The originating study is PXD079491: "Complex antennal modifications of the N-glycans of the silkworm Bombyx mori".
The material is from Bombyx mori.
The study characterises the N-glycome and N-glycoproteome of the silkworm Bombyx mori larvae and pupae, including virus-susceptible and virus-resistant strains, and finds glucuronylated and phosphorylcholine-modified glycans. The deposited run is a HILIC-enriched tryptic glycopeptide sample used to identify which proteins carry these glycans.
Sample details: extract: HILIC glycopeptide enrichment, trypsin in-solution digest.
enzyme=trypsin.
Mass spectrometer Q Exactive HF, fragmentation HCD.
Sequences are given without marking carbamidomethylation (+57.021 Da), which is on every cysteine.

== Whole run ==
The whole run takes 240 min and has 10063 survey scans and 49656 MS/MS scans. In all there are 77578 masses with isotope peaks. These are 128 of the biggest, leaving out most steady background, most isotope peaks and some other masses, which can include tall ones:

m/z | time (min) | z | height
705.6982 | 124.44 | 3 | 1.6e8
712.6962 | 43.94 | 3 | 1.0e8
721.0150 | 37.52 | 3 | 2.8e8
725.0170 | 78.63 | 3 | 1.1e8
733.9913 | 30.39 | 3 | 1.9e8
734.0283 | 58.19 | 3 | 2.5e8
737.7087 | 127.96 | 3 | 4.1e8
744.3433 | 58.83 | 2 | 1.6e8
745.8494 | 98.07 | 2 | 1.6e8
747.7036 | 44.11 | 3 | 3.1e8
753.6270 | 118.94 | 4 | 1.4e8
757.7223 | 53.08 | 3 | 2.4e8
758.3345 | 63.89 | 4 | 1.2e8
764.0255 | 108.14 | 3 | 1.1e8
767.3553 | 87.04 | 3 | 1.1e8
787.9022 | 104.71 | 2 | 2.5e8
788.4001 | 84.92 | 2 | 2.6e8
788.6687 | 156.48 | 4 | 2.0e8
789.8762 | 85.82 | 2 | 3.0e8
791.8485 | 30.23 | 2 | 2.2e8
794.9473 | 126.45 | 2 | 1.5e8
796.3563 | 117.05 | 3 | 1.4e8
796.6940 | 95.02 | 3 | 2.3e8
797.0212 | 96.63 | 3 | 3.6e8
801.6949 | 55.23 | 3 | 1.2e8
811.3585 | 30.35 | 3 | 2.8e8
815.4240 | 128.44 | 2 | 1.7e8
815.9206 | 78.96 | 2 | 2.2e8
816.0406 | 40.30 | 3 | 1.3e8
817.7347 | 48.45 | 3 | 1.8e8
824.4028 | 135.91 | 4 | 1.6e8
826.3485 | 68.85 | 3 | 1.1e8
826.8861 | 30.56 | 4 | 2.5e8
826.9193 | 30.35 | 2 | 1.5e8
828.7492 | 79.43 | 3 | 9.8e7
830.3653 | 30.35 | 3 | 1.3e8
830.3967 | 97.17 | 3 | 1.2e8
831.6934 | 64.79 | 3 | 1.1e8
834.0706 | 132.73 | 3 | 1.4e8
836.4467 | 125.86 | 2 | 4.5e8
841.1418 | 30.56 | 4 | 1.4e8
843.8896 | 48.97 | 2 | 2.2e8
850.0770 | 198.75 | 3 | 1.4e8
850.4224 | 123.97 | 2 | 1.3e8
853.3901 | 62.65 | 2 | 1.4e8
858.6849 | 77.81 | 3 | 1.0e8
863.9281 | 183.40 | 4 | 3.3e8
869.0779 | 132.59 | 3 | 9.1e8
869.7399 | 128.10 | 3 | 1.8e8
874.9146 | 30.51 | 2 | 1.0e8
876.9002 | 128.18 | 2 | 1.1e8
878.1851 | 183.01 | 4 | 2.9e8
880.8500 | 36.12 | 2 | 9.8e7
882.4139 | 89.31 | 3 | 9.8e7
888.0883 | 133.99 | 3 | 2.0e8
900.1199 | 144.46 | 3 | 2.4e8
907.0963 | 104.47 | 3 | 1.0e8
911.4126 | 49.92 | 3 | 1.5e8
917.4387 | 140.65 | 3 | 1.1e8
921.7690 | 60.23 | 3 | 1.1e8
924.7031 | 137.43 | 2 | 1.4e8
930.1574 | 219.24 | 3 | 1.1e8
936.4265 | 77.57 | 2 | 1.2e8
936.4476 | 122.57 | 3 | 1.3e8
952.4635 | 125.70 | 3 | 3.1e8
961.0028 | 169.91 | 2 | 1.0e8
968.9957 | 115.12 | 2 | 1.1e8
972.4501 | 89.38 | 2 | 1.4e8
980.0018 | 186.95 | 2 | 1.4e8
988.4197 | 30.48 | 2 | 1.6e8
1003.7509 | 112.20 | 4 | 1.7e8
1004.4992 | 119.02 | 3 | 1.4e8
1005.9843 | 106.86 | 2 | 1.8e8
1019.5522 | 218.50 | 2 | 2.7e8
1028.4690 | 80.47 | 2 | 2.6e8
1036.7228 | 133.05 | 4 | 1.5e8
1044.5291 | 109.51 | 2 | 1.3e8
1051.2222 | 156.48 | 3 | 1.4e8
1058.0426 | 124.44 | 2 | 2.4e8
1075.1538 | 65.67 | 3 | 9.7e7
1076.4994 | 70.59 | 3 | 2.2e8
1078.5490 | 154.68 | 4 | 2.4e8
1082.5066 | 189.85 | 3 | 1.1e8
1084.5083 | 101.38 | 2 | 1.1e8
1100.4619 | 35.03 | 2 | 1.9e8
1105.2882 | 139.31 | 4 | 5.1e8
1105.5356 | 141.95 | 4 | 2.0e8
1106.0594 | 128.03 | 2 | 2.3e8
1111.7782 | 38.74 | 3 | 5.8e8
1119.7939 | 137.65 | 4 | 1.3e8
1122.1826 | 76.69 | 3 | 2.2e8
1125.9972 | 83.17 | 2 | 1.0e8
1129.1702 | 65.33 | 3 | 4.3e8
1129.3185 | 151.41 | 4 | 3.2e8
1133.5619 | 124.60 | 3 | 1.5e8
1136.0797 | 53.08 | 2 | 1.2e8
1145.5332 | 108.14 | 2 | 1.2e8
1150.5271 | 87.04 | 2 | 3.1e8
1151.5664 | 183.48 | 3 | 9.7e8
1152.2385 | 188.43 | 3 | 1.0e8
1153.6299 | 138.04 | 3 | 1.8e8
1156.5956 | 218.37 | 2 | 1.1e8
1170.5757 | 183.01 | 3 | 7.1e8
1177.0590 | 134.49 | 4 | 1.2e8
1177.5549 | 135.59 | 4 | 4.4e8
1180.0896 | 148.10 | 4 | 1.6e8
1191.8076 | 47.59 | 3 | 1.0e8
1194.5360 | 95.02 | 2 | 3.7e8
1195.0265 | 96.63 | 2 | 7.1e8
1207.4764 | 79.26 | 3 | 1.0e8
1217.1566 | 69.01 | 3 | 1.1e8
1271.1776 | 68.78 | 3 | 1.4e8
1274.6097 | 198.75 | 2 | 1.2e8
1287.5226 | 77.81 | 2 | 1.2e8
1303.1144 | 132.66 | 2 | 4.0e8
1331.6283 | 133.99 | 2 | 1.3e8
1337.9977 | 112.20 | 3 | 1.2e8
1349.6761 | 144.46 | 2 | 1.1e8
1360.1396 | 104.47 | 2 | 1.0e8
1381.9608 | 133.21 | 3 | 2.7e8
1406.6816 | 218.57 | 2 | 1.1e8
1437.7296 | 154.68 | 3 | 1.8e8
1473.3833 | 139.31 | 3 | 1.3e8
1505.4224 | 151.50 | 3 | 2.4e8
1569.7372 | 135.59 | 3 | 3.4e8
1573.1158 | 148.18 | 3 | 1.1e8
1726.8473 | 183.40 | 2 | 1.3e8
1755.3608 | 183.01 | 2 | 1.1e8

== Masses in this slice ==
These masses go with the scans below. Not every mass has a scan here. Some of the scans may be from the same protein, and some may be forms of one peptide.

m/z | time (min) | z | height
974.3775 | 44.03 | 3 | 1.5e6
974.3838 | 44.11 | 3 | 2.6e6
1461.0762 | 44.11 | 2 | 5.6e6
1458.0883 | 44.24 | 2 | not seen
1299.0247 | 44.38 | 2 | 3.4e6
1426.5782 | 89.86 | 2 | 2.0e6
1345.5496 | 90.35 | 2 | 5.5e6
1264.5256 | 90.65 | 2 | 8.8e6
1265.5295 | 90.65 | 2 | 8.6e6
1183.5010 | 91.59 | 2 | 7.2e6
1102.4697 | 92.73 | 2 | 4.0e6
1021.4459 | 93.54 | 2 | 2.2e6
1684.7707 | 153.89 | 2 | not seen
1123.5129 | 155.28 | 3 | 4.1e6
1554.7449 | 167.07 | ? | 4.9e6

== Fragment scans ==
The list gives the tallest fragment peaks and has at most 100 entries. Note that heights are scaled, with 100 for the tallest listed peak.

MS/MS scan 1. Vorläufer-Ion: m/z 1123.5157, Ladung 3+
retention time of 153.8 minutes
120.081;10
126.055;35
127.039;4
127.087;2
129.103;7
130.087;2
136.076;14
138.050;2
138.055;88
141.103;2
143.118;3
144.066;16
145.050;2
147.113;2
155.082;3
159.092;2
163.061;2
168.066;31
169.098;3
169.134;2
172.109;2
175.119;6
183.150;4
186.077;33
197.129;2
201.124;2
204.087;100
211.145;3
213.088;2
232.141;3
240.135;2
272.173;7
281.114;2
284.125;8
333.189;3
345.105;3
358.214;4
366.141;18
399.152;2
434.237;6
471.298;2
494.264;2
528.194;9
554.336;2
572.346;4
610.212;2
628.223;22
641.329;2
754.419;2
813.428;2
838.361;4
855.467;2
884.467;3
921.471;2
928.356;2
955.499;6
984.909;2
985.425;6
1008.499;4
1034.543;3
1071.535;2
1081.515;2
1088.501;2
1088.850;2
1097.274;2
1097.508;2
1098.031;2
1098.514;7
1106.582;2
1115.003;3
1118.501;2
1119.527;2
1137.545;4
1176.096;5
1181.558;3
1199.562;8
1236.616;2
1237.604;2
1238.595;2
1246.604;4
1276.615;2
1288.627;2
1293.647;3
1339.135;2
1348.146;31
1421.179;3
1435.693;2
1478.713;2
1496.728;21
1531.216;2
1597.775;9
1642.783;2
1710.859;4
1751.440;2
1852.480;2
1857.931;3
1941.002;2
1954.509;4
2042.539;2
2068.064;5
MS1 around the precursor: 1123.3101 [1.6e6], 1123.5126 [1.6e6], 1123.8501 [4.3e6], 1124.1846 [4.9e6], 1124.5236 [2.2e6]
Peak identities: 175.119 is y(1) +R | 232.141 is y(2) +G | 333.189 is y(3) +T | 434.237 is y(4) +T | 1293.647 is y(12) | 884.467 is y(16)(2+) | 345.105 is b(4) | 628.223 is b(7) +PGE | 838.361 is b(9) +PL | 985.425 is b(10) +F | 1098.514 is b(11) +L | 1199.562 is b(12) +T | 1276.615 is y(12)-17 | 610.212 is b(7)-18 | 1181.558 is b(12)-18 | 138.055 is ox HexNAc fragment | 144.066 is ox HexNAc fragment | 168.066 is ox HexNAc-2H2O | 186.077 is ox HexNAc-H2O | 204.087 is ox HexNAc | 366.141 is ox HexHexNAc | 528.194 is ox Hex2HexNAc | 1246.604 is Y0(2+) | 1348.146 is Y1(2+) | 1421.179 is Y1+Fuc(2+) | 127.087 is internal PG-28 | 155.082 is internal PG | 183.150 is internal PL-28 | 211.145 is internal PL | 213.088 is internal DP | 284.125 is internal PGE | 358.214 is internal PLF | 399.152 is internal DPGE | 471.298 is internal PLFL | 494.264 is internal PGEPL | 572.346 is internal PLFLT | 641.329 is internal PGEPLF | 120.081 is immonium F | 136.076 is immonium Y
Matches:
1. DGGDPGEPLFLTPYVESGN[Glycan:HexNAc2Hex2Fuc1]ITTGR (confidence 90%)
From: Carboxypeptidase (101740973, A0A8R1WLE0)

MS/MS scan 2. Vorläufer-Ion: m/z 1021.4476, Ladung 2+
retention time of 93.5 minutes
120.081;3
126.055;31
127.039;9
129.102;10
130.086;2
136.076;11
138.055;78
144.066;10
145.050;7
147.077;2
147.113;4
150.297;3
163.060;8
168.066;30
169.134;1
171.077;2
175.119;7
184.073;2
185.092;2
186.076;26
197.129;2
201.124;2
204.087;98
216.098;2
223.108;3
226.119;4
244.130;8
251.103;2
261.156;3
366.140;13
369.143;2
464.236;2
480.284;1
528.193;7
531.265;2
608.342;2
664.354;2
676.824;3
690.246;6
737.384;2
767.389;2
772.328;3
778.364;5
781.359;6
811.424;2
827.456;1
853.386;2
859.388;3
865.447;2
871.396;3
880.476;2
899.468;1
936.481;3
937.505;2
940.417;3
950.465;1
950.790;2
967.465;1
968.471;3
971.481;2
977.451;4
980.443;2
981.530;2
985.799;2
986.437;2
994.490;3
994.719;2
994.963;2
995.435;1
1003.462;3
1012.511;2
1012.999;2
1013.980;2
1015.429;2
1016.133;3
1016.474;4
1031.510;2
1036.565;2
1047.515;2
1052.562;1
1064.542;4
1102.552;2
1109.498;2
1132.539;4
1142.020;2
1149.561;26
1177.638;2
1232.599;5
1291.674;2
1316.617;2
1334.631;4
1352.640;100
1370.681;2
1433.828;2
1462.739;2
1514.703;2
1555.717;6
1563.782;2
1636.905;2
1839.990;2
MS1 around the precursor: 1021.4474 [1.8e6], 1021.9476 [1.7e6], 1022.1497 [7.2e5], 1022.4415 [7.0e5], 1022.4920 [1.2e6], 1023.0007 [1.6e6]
Peak identities: 147.113 is y(1) +K | 261.156 is y(2) +N | 608.342 is y(5) +FTV | 899.468 is y(8) +AGY | 251.103 is b(2) +SY | 1003.462 is b(9) | 129.102 is y(1)-18 | 130.086 is y(1)-17 | 244.130 is y(2)-17 | 772.328 is b(7)-18 | 871.396 is b(8)-18 | 986.437 is b(9)-17 | 223.108 is a(2) | 138.055 is ox HexNAc fragment | 144.066 is ox HexNAc fragment | 168.066 is ox HexNAc-2H2O | 186.076 is ox HexNAc-H2O | 204.087 is ox HexNAc | 366.140 is ox HexHexNAc | 528.193 is ox Hex2HexNAc | 676.824 is Y1(2+) | 778.364 is Y2(2+) | 859.388 is Y3(2+) | 940.417 is Y4(2+) | 1149.561 is Y0 | 1352.640 is Y1 | 1555.717 is Y2 | 201.124 is internal TV | 120.081 is immonium F | 136.076 is immonium Y
Matches:
1. SYAGYFTVN[Glycan:HexNAc2Hex3]K (confidence 90%)
From: Carboxypeptidase (101740973, A0A8R1WLE0)

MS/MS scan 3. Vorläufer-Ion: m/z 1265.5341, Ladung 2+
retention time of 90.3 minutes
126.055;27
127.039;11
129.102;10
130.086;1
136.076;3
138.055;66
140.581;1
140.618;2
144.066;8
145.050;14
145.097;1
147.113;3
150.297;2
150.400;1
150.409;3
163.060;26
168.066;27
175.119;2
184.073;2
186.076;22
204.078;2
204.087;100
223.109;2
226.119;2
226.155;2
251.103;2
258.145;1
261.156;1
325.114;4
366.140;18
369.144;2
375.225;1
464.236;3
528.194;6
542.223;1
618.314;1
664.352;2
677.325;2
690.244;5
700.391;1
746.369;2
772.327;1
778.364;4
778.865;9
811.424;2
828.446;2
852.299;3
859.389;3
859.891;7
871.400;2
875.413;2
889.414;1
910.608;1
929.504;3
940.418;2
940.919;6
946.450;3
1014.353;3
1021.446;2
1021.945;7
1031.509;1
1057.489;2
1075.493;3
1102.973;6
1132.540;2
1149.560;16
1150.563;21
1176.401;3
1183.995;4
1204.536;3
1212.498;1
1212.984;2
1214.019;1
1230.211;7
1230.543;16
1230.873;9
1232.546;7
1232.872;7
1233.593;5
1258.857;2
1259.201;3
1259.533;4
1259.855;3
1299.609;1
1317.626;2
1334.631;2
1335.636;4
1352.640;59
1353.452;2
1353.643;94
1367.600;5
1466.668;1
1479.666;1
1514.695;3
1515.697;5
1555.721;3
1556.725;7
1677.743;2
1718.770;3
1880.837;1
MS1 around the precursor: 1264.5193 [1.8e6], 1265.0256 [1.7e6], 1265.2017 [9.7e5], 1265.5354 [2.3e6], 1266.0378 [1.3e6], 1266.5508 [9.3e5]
Peak identities: 147.113 is y(1) +K | 261.156 is y(2) +N | 251.103 is b(2) +SY | 542.223 is b(5) +AGY | 889.414 is b(8) +FTV | 129.102 is y(1)-18 | 130.086 is y(1)-17 | 772.327 is b(7)-18 | 871.400 is b(8)-18 | 223.109 is a(2) | 138.055 is ox HexNAc fragment | 144.066 is ox HexNAc fragment | 168.066 is ox HexNAc-2H2O | 186.076 is ox HexNAc-H2O | 204.087 is ox HexNAc | 366.140 is ox HexHexNAc | 528.194 is ox Hex2HexNAc | 778.364 is Y2(2+) | 859.389 is Y3(2+) | 940.418 is Y4(2+) | 1021.446 is Y5(2+) | 1149.560 is Y0 | 1352.640 is Y1 | 1555.721 is Y2 | 136.076 is immonium Y | 1150.563 is Y0 iso1 | 1353.643 is Y1 iso1
Matches:
1. SYAGYFTVNK carrying about 1378 Da of N-glycan of unsettled composition, taking the precursor as the M+2 isotope peak (confidence 90%)
From: Carboxypeptidase (101740973, A0A8R1WLE0)

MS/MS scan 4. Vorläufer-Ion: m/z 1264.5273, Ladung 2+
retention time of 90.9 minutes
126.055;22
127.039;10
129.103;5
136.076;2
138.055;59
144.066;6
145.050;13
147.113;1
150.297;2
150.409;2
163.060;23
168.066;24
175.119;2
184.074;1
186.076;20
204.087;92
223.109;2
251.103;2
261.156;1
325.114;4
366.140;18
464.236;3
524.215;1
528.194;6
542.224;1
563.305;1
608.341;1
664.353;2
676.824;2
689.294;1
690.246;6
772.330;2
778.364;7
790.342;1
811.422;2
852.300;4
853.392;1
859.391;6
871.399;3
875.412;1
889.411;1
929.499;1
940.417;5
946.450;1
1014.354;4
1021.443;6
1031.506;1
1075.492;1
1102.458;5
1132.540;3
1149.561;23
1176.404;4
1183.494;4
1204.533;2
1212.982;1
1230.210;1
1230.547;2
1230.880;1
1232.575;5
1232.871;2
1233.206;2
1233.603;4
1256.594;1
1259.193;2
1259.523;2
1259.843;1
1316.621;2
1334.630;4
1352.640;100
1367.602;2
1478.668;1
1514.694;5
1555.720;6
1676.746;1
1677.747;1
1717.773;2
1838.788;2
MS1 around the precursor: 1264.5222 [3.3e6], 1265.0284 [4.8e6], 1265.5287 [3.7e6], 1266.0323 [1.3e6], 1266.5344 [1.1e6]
Peak identities: 147.113 is y(1) +K | 261.156 is y(2) +N | 608.341 is y(5) +FTV | 251.103 is b(2) +SY | 542.224 is b(5) +AGY | 689.294 is b(6) +F | 790.342 is b(7) +T | 889.411 is b(8) +V | 129.103 is y(1)-18 | 524.215 is b(5)-18 | 772.330 is b(7)-18 | 871.399 is b(8)-18 | 223.109 is a(2) | 138.055 is ox HexNAc fragment | 144.066 is ox HexNAc fragment | 168.066 is ox HexNAc-2H2O | 186.076 is ox HexNAc-H2O | 204.087 is ox HexNAc | 366.140 is ox HexHexNAc | 528.194 is ox Hex2HexNAc | 676.824 is Y1(2+) | 778.364 is Y2(2+) | 859.391 is Y3(2+) | 940.417 is Y4(2+) | 1021.443 is Y5(2+) | 1149.561 is Y0 | 1352.640 is Y1 | 1555.720 is Y2 | 1717.773 is Y3 | 136.076 is immonium Y
Matches:
1. SYAGYFTVN[Glycan:HexNAc2Hex6]K (confidence 90%)
From: Carboxypeptidase (101740973, A0A8R1WLE0)

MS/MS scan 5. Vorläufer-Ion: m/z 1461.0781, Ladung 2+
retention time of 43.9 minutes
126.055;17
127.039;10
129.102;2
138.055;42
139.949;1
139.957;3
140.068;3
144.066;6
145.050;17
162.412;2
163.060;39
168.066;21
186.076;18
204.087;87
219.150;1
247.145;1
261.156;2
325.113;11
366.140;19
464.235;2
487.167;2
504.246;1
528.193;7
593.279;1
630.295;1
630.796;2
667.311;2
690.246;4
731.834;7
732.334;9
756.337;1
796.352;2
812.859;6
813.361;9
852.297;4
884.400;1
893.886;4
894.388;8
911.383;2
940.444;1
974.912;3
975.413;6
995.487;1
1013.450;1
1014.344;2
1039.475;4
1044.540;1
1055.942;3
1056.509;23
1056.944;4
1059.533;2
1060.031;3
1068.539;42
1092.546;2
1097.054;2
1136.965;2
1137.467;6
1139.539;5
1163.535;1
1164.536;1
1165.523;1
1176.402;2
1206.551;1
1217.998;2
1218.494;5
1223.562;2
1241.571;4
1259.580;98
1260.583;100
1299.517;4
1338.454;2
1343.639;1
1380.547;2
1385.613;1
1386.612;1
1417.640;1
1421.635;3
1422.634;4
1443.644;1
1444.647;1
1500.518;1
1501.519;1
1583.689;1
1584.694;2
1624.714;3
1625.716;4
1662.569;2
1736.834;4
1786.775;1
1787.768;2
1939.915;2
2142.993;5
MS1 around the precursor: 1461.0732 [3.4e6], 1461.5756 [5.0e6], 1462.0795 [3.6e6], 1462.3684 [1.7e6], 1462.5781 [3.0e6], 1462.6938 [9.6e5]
Peak identities: 261.156 is y(2) +NK | 247.145 is b(2) +VF | 504.246 is b(4) +EQ | 667.311 is b(5) +Y | 796.352 is b(6) +E | 129.102 is y(1)-18 | 219.150 is a(2) | 138.055 is ox HexNAc fragment | 144.066 is ox HexNAc fragment | 168.066 is ox HexNAc-2H2O | 186.076 is ox HexNAc-H2O | 204.087 is ox HexNAc | 366.140 is ox HexHexNAc | 528.193 is ox Hex2HexNAc | 630.295 is Y1(2+) | 731.834 is Y2(2+) | 812.859 is Y3(2+) | 893.886 is Y4(2+) | 974.912 is Y5(2+) | 1056.509 is Y0 | 1259.580 is Y1 | 1624.714 is Y3 | 1786.775 is Y4 | 630.796 is Y1(2+) iso1 | 732.334 is Y2(2+) iso1 | 813.361 is Y3(2+) iso1 | 975.413 is Y5(2+) iso1 | 1260.583 is Y1 iso1 | 1625.716 is Y3 iso1 | 1787.768 is Y4 iso1
Matches:
1. VFEQYEN[Glycan:HexNAc2Hex9]K (confidence 90%)
From: Carboxypeptidase (101740973, A0A8R1WLE0)

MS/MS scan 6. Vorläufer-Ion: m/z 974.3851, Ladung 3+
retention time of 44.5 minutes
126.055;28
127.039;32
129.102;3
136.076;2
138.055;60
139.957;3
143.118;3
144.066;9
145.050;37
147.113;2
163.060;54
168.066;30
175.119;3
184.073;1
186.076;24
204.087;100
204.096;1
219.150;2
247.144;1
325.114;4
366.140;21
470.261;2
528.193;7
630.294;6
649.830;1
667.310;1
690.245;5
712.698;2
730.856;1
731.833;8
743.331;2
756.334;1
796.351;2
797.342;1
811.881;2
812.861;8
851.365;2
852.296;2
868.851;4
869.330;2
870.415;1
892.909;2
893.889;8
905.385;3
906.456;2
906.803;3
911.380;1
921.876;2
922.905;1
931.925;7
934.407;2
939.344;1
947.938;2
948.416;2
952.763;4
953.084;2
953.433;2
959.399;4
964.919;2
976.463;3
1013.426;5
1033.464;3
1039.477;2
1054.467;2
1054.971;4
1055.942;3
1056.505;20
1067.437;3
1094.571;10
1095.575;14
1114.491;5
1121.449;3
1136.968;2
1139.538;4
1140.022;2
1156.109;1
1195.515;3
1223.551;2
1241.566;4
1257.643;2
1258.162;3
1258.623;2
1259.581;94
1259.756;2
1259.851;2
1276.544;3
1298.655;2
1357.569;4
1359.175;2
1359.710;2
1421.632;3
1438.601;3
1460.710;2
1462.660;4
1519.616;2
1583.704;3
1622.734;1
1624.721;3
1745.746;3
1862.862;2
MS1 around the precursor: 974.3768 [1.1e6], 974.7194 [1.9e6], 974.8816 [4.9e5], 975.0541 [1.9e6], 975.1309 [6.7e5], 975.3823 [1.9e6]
Peak identities: 147.113 is y(1) +K | 247.144 is b(2) +VF | 667.310 is b(5) +EQY | 796.351 is b(6) +E | 129.102 is y(1)-18 | 219.150 is a(2) | 138.055 is ox HexNAc fragment | 144.066 is ox HexNAc fragment | 168.066 is ox HexNAc-2H2O | 186.076 is ox HexNAc-H2O | 204.087 is ox HexNAc | 366.140 is ox HexHexNAc | 528.193 is ox Hex2HexNAc | 630.294 is Y1(2+) | 731.833 is Y2(2+) | 812.861 is Y3(2+) | 893.889 is Y4(2+) | 1056.505 is Y0 | 1259.581 is Y1 | 1462.660 is Y2 | 1624.721 is Y3 | 136.076 is immonium Y
Matches:
1. VFEQYEN[Glycan:HexNAc2Hex9]K (confidence 90%)
From: Carboxypeptidase (101740973, A0A8R1WLE0)

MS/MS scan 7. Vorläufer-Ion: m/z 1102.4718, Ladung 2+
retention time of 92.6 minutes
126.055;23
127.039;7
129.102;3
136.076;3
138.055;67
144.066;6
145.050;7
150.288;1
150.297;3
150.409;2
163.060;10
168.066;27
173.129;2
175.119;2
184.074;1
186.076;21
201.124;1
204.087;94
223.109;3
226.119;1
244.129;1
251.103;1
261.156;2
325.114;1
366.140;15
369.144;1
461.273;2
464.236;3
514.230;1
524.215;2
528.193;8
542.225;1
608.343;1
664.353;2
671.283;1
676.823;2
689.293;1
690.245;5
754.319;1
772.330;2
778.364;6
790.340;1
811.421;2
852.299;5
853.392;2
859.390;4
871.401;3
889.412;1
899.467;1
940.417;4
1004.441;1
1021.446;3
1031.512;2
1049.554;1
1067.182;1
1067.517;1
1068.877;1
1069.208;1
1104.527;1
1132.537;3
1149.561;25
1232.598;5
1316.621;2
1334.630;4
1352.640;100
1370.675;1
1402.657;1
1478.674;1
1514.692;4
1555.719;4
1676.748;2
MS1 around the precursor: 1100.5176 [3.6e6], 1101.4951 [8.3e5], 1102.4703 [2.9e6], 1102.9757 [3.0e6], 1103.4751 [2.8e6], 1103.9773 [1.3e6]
Peak identities: 261.156 is y(2) +NK | 461.273 is y(4) +TV | 608.343 is y(5) +F | 899.467 is y(8) +AGY | 251.103 is b(2) +SY | 542.225 is b(5) +AGY | 689.293 is b(6) +F | 790.340 is b(7) +T | 889.412 is b(8) +V | 129.102 is y(1)-18 | 244.129 is y(2)-17 | 524.215 is b(5)-18 | 671.283 is b(6)-18 | 772.330 is b(7)-18 | 871.401 is b(8)-18 | 223.109 is a(2) | 514.230 is a(5) | 138.055 is ox HexNAc fragment | 144.066 is ox HexNAc fragment | 168.066 is ox HexNAc-2H2O | 186.076 is ox HexNAc-H2O | 204.087 is ox HexNAc | 366.140 is ox HexHexNAc | 528.193 is ox Hex2HexNAc | 676.823 is Y1(2+) | 778.364 is Y2(2+) | 859.390 is Y3(2+) | 940.417 is Y4(2+) | 1021.446 is Y5(2+) | 1149.561 is Y0 | 1352.640 is Y1 | 1555.719 is Y2 | 173.129 is internal TV-28 | 201.124 is internal TV | 136.076 is immonium Y
Matches:
1. SYAGYFTVN[Glycan:HexNAc2Hex4]K (confidence 90%)
From: Carboxypeptidase (101740973, A0A8R1WLE0)

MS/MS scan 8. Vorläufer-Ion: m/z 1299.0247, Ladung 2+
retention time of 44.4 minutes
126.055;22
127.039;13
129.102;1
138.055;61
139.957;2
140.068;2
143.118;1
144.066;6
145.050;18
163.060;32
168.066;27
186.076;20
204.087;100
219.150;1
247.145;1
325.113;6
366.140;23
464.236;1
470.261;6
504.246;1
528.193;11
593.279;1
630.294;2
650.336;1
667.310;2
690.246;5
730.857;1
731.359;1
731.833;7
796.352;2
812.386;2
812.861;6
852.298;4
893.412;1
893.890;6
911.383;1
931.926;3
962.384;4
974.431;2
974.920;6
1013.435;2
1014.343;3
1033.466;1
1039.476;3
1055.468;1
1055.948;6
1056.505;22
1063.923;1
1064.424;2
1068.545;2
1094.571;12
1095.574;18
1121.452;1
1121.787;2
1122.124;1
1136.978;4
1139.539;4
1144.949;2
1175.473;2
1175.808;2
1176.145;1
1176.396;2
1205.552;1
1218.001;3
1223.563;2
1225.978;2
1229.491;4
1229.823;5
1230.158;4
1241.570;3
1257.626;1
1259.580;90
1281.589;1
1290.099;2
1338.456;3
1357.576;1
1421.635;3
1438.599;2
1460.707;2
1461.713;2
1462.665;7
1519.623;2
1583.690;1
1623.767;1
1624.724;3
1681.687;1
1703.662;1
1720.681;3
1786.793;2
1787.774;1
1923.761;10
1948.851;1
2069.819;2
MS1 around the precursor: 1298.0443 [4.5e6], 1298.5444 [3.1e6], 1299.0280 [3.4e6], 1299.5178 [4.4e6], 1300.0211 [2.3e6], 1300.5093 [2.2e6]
Peak identities: 247.145 is b(2) +VF | 504.246 is b(4) +EQ | 667.310 is b(5) +Y | 796.352 is b(6) +E | 129.102 is y(1)-18 | 219.150 is a(2) | 138.055 is ox HexNAc fragment | 144.066 is ox HexNAc fragment | 168.066 is ox HexNAc-2H2O | 186.076 is ox HexNAc-H2O | 204.087 is ox HexNAc | 366.140 is ox HexHexNAc | 528.193 is ox Hex2HexNAc | 630.294 is Y1(2+) | 731.833 is Y2(2+) | 812.861 is Y3(2+) | 893.890 is Y4(2+) | 974.920 is Y5(2+) | 1056.505 is Y0 | 1259.580 is Y1 | 1462.665 is Y2 | 1624.724 is Y3 | 1786.793 is Y4 | 1948.851 is Y5
Matches:
1. VFEQYEN[Glycan:HexNAc2Hex7]K (confidence 90%)
From: Carboxypeptidase (101740973, A0A8R1WLE0)

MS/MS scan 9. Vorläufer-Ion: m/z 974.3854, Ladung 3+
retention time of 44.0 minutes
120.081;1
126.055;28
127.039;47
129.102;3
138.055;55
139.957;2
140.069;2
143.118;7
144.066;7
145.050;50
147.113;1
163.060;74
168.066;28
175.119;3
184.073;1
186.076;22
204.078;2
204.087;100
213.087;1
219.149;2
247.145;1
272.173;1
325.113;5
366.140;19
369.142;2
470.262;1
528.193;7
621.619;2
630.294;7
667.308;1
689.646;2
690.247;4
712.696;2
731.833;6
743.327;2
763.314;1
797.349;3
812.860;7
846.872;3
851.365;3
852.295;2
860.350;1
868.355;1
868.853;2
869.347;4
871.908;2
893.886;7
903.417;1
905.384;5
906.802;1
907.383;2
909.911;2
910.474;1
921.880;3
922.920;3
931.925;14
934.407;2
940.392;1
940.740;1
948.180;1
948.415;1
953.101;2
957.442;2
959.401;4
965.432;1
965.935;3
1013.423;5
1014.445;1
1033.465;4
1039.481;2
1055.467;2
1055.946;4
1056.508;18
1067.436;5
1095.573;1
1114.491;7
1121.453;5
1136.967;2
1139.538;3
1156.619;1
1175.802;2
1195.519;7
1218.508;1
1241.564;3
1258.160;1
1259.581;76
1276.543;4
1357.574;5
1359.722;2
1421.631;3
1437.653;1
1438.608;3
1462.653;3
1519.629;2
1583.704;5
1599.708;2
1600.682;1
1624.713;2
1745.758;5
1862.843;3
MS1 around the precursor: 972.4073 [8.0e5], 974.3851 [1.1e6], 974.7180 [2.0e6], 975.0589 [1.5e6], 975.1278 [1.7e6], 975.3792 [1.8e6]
Peak identities: 147.113 is y(1) +K | 957.442 is y(7) | 247.145 is b(2) +VF | 667.308 is b(5) +EQY | 129.102 is y(1)-18 | 940.392 is y(7)-17 | 219.149 is a(2) | 138.055 is ox HexNAc fragment | 144.066 is ox HexNAc fragment | 168.066 is ox HexNAc-2H2O | 186.076 is ox HexNAc-H2O | 204.087 is ox HexNAc | 366.140 is ox HexHexNAc | 528.193 is ox Hex2HexNAc | 630.294 is Y1(2+) | 731.833 is Y2(2+) | 812.860 is Y3(2+) | 893.886 is Y4(2+) | 1056.508 is Y0 | 1259.581 is Y1 | 1462.653 is Y2 | 1624.713 is Y3 | 120.081 is immonium F
Matches:
1. VFEQYEN[Glycan:HexNAc2Hex9]K (confidence 90%)
From: Carboxypeptidase (101740973, A0A8R1WLE0)

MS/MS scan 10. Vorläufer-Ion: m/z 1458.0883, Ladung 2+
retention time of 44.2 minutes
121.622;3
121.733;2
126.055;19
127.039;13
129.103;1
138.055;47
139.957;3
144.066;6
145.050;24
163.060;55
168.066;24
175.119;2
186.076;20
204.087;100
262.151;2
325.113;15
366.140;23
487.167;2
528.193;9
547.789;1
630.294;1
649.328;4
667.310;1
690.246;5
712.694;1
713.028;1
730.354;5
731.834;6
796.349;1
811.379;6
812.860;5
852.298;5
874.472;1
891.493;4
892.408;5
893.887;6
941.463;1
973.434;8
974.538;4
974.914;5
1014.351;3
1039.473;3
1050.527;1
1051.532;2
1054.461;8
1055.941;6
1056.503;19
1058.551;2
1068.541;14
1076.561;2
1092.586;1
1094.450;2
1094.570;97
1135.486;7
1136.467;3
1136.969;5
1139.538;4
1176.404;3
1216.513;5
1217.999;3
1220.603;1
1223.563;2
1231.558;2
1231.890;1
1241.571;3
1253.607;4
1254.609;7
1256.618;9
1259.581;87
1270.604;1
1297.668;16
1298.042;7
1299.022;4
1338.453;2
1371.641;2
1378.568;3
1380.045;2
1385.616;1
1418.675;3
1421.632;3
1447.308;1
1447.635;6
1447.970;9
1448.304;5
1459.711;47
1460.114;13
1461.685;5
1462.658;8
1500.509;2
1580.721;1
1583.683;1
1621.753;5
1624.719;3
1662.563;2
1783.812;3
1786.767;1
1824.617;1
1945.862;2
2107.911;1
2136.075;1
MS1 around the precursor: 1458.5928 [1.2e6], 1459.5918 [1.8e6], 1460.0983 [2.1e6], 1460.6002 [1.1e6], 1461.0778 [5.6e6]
Peak identities: 667.310 is b(5) | 796.349 is b(6) +E | 129.103 is y(1)-18 | 138.055 is ox HexNAc fragment | 144.066 is ox HexNAc fragment | 168.066 is ox HexNAc-2H2O | 186.076 is ox HexNAc-H2O | 204.087 is ox HexNAc | 366.140 is ox HexHexNAc | 528.193 is ox Hex2HexNAc | 630.294 is Y1(2+) | 731.834 is Y2(2+) | 812.860 is Y3(2+) | 893.887 is Y4(2+) | 974.914 is Y5(2+) | 1056.503 is Y0 | 1259.581 is Y1 | 1462.658 is Y2 | 1624.719 is Y3 | 1786.767 is Y4
Matches:
1. VFEQYENK with an N-glycan of about 1857 Da, composition not settled, taking the precursor as the M+2 isotope peak (confidence 90%)
From: Carboxypeptidase (101740973, A0A8R1WLE0)

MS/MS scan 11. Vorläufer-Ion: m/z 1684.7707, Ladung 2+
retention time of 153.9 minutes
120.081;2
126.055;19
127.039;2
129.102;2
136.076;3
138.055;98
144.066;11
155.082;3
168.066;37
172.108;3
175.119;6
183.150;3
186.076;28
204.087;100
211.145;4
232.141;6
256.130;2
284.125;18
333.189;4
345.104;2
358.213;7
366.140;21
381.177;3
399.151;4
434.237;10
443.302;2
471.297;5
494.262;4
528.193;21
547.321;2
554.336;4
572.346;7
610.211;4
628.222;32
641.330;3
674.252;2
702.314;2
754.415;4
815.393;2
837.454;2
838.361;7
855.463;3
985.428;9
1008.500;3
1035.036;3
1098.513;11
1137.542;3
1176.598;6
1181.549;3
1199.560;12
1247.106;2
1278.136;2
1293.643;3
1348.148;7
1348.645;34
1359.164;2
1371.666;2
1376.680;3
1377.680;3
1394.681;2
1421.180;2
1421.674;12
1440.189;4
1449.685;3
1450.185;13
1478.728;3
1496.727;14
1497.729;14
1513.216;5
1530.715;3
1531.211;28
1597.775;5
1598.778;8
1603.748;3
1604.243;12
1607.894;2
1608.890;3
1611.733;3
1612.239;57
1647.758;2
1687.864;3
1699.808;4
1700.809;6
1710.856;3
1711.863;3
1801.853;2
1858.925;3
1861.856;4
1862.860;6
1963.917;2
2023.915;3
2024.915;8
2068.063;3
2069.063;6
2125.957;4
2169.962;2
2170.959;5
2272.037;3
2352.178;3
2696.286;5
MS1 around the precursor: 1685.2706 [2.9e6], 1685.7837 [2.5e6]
Peak identities: 175.119 is y(1) +R | 232.141 is y(2) +G | 333.189 is y(3) +T | 434.237 is y(4) +T | 547.321 is y(5) +I | 1293.643 is y(12) | 345.104 is b(4) | 628.222 is b(7) +PGE | 838.361 is b(9) +PL | 985.428 is b(10) +F | 1098.513 is b(11) +L | 1199.560 is b(12) +T | 1376.680 is y(13)-18 | 610.211 is b(7)-18 | 1181.549 is b(12)-18 | 138.055 is ox HexNAc fragment | 144.066 is ox HexNAc fragment | 168.066 is ox HexNAc-2H2O | 186.076 is ox HexNAc-H2O | 204.087 is ox HexNAc | 366.140 is ox HexHexNAc | 528.193 is ox Hex2HexNAc | 1348.148 is Y1(2+) | 1421.180 is Y1+Fuc(2+) | 1449.685 is Y2(2+) | 1530.715 is Y3(2+) | 1611.733 is Y4(2+) | 155.082 is internal PG | 183.150 is internal PL-28 | 211.145 is internal PL | 284.125 is internal PGE | 358.213 is internal PLF | 381.177 is internal PGEP | 399.151 is internal DPGE | 471.297 is internal PLFL | 494.262 is internal PGEPL | 572.346 is internal PLFLT | 641.330 is internal PGEPLF | 120.081 is immonium F | 136.076 is immonium Y | 1377.680 is y(13)-18 iso1
Matches:
1. DGGDPGEPLFLTPYVESGNITTGR carrying about 876 Da of N-glycan of unsettled composition (confidence 90%)
From: Carboxypeptidase (101740973, A0A8R1WLE0)

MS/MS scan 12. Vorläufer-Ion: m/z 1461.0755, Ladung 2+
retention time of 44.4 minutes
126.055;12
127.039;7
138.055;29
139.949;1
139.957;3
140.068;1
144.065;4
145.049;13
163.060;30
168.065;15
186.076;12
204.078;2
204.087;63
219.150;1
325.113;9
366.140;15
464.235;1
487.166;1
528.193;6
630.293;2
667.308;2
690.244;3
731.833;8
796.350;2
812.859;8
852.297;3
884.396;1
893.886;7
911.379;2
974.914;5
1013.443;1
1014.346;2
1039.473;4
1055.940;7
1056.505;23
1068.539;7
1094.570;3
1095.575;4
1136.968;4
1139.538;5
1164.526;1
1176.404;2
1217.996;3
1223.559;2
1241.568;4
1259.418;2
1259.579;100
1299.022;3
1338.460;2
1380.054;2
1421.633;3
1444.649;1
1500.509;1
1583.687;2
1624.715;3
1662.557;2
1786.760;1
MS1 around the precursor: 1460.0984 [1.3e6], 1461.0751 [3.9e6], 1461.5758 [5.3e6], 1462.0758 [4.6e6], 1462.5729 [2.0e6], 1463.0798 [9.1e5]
Peak identities: 667.308 is b(5) | 796.350 is b(6) +E | 219.150 is a(2) | 138.055 is ox HexNAc fragment | 144.065 is ox HexNAc fragment | 168.065 is ox HexNAc-2H2O | 186.076 is ox HexNAc-H2O | 204.087 is ox HexNAc | 366.140 is ox HexHexNAc | 528.193 is ox Hex2HexNAc | 630.293 is Y1(2+) | 731.833 is Y2(2+) | 812.859 is Y3(2+) | 893.886 is Y4(2+) | 974.914 is Y5(2+) | 1056.505 is Y0 | 1259.579 is Y1 | 1624.715 is Y3 | 1786.760 is Y4
Matches:
1. VFEQYEN[Glycan:HexNAc2Hex9]K (confidence 90%)
From: Carboxypeptidase (101740973, A0A8R1WLE0)

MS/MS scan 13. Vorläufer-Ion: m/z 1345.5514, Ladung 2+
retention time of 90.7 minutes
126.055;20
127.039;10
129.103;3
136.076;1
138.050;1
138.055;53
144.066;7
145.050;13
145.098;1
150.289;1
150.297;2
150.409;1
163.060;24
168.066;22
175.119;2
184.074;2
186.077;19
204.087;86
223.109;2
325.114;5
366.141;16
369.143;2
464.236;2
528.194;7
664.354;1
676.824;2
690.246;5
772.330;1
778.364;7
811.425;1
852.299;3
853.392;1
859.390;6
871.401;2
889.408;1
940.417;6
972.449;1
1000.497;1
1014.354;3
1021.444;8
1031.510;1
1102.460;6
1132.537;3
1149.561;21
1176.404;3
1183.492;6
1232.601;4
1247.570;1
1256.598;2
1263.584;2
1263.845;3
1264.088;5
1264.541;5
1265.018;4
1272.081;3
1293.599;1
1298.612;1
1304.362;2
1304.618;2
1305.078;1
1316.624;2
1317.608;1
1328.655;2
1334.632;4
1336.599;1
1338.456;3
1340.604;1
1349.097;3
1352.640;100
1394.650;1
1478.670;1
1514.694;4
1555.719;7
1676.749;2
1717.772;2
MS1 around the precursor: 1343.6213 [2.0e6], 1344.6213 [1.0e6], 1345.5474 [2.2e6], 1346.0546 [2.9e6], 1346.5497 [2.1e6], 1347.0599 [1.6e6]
Peak identities: no ion series assigned
Matches: unassigned

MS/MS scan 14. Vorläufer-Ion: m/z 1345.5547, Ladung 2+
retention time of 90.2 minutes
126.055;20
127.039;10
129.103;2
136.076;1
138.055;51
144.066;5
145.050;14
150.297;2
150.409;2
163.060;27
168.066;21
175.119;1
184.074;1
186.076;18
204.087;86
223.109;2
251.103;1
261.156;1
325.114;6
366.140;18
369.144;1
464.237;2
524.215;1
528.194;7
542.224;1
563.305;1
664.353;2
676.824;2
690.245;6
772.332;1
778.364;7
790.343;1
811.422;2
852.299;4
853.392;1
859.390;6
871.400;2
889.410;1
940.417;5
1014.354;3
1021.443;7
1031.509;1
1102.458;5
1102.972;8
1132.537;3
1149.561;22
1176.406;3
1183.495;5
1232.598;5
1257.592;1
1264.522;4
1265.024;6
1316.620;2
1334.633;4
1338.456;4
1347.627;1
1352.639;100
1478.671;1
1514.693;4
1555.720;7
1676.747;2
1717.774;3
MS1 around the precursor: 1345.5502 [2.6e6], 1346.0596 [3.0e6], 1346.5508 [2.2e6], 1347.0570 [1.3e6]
Peak identities: 261.156 is y(2) +NK | 251.103 is b(2) +SY | 542.224 is b(5) +AGY | 790.343 is b(7) +FT | 889.410 is b(8) +V | 129.103 is y(1)-18 | 524.215 is b(5)-18 | 772.332 is b(7)-18 | 871.400 is b(8)-18 | 223.109 is a(2) | 138.055 is ox HexNAc fragment | 144.066 is ox HexNAc fragment | 168.066 is ox HexNAc-2H2O | 186.076 is ox HexNAc-H2O | 204.087 is ox HexNAc | 366.140 is ox HexHexNAc | 528.194 is ox Hex2HexNAc | 676.824 is Y1(2+) | 778.364 is Y2(2+) | 859.390 is Y3(2+) | 940.417 is Y4(2+) | 1021.443 is Y5(2+) | 1149.561 is Y0 | 1352.639 is Y1 | 1555.720 is Y2 | 1717.774 is Y3 | 136.076 is immonium Y
Matches:
1. SYAGYFTVN[Glycan:HexNAc2Hex7]K (confidence 90%)
From: Carboxypeptidase (101740973, A0A8R1WLE0)

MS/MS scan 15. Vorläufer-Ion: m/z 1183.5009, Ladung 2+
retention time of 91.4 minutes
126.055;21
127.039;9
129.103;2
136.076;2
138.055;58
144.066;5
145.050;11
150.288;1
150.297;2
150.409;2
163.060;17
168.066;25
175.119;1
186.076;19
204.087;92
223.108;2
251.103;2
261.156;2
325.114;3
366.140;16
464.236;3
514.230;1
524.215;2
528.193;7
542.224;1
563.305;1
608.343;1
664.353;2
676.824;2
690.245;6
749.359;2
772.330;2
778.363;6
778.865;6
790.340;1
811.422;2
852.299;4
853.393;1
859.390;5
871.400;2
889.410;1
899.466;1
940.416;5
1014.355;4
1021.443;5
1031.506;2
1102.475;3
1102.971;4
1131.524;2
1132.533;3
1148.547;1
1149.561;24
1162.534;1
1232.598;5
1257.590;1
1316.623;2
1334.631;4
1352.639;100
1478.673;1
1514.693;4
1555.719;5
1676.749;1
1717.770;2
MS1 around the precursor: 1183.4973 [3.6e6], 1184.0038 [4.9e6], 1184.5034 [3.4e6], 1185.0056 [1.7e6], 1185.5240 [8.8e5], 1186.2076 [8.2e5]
Peak identities: 261.156 is y(2) +NK | 608.343 is y(5) +FTV | 899.466 is y(8) +AGY | 251.103 is b(2) +SY | 542.224 is b(5) +AGY | 790.340 is b(7) +FT | 889.410 is b(8) +V | 129.103 is y(1)-18 | 524.215 is b(5)-18 | 772.330 is b(7)-18 | 871.400 is b(8)-18 | 223.108 is a(2) | 514.230 is a(5) | 138.055 is ox HexNAc fragment | 144.066 is ox HexNAc fragment | 168.066 is ox HexNAc-2H2O | 186.076 is ox HexNAc-H2O | 204.087 is ox HexNAc | 366.140 is ox HexHexNAc | 528.193 is ox Hex2HexNAc | 676.824 is Y1(2+) | 778.363 is Y2(2+) | 859.390 is Y3(2+) | 940.416 is Y4(2+) | 1021.443 is Y5(2+) | 1149.561 is Y0 | 1352.639 is Y1 | 1555.719 is Y2 | 1717.770 is Y3 | 136.076 is immonium Y | 778.865 is Y2(2+) iso1
Matches:
1. SYAGYFTVN[Glycan:HexNAc2Hex5]K (confidence 90%)
From: Carboxypeptidase (101740973, A0A8R1WLE0)

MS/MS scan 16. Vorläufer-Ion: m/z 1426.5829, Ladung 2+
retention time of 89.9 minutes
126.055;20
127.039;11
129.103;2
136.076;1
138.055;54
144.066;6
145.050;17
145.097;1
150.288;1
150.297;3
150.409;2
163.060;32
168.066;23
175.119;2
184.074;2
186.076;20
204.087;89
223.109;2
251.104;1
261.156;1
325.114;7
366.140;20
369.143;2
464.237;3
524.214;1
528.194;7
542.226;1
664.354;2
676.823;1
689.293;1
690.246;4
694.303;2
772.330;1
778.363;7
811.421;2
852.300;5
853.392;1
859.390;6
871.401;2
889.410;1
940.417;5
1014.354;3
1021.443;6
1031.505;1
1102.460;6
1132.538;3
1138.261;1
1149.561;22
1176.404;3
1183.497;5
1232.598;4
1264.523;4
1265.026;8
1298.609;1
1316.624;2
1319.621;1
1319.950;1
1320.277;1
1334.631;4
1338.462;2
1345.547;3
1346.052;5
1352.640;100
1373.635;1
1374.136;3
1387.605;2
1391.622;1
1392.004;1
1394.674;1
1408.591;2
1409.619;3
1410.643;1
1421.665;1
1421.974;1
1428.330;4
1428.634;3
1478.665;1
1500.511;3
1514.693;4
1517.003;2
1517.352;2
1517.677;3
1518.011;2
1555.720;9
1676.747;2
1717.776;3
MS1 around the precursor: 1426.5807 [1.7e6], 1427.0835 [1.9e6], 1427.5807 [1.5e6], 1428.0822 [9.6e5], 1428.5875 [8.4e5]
Peak identities: 261.156 is y(2) +NK | 251.104 is b(2) +SY | 542.226 is b(5) +AGY | 689.293 is b(6) +F | 889.410 is b(8) +TV | 129.103 is y(1)-18 | 524.214 is b(5)-18 | 772.330 is b(7)-18 | 871.401 is b(8)-18 | 223.109 is a(2) | 138.055 is ox HexNAc fragment | 144.066 is ox HexNAc fragment | 168.066 is ox HexNAc-2H2O | 186.076 is ox HexNAc-H2O | 204.087 is ox HexNAc | 366.140 is ox HexHexNAc | 528.194 is ox Hex2HexNAc | 676.823 is Y1(2+) | 778.363 is Y2(2+) | 859.390 is Y3(2+) | 940.417 is Y4(2+) | 1021.443 is Y5(2+) | 1149.561 is Y0 | 1352.640 is Y1 | 1555.720 is Y2 | 1717.776 is Y3 | 136.076 is immonium Y
Matches:
1. SYAGYFTVN[Glycan:HexNAc2Hex8]K (confidence 90%)
From: Carboxypeptidase (101740973, A0A8R1WLE0)

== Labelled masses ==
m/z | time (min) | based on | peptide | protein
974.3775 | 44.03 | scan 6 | VFEQYEN[Glycan:HexNAc2Hex9]K | Carboxypeptidase (A0A8R1WLE0)
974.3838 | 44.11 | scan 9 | VFEQYEN[Glycan:HexNAc2Hex9]K | Carboxypeptidase (A0A8R1WLE0)
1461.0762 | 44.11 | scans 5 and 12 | VFEQYEN[Glycan:HexNAc2Hex9]K | Carboxypeptidase (A0A8R1WLE0)
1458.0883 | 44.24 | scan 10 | VFEQYENK carrying about 1857 Da of N-glycan of unsettled composition, taking the precursor as the M+2 isotope peak | Carboxypeptidase (A0A8R1WLE0)
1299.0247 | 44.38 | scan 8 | VFEQYEN[Glycan:HexNAc2Hex7]K | Carboxypeptidase (A0A8R1WLE0)
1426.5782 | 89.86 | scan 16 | SYAGYFTVN[Glycan:HexNAc2Hex8]K | Carboxypeptidase (A0A8R1WLE0)
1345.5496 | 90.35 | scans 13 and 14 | SYAGYFTVN[Glycan:HexNAc2Hex7]K | Carboxypeptidase (A0A8R1WLE0)
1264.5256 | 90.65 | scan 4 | SYAGYFTVN[Glycan:HexNAc2Hex6]K | Carboxypeptidase (A0A8R1WLE0)
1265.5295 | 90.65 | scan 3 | SYAGYFTVNK with an N-glycan of about 1378 Da, composition not settled, taking the precursor as the M+2 isotope peak | Carboxypeptidase (A0A8R1WLE0)
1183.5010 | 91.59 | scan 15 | SYAGYFTVN[Glycan:HexNAc2Hex5]K | Carboxypeptidase (A0A8R1WLE0)
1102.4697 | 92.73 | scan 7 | SYAGYFTVN[Glycan:HexNAc2Hex4]K | Carboxypeptidase (A0A8R1WLE0)
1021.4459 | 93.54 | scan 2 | SYAGYFTVN[Glycan:HexNAc2Hex3]K | Carboxypeptidase (A0A8R1WLE0)
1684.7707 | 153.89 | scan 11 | DGGDPGEPLFLTPYVESGNITTGR carrying about 876 Da of N-glycan of unsettled composition | Carboxypeptidase (A0A8R1WLE0)
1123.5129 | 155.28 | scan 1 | DGGDPGEPLFLTPYVESGN[Glycan:HexNAc2Hex2Fuc1]ITTGR | Carboxypeptidase (A0A8R1WLE0)
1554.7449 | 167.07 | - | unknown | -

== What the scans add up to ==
- Scans 1, 2, 3, 4, 5, 6, 7, 8, 9, 10, 11, 12, 14, 15 and 16: 3 peptides of Carboxypeptidase (101740973, A0A8R1WLE0). These scans cover residues 30-53, 68-77 and 260-267 of its 475 residues.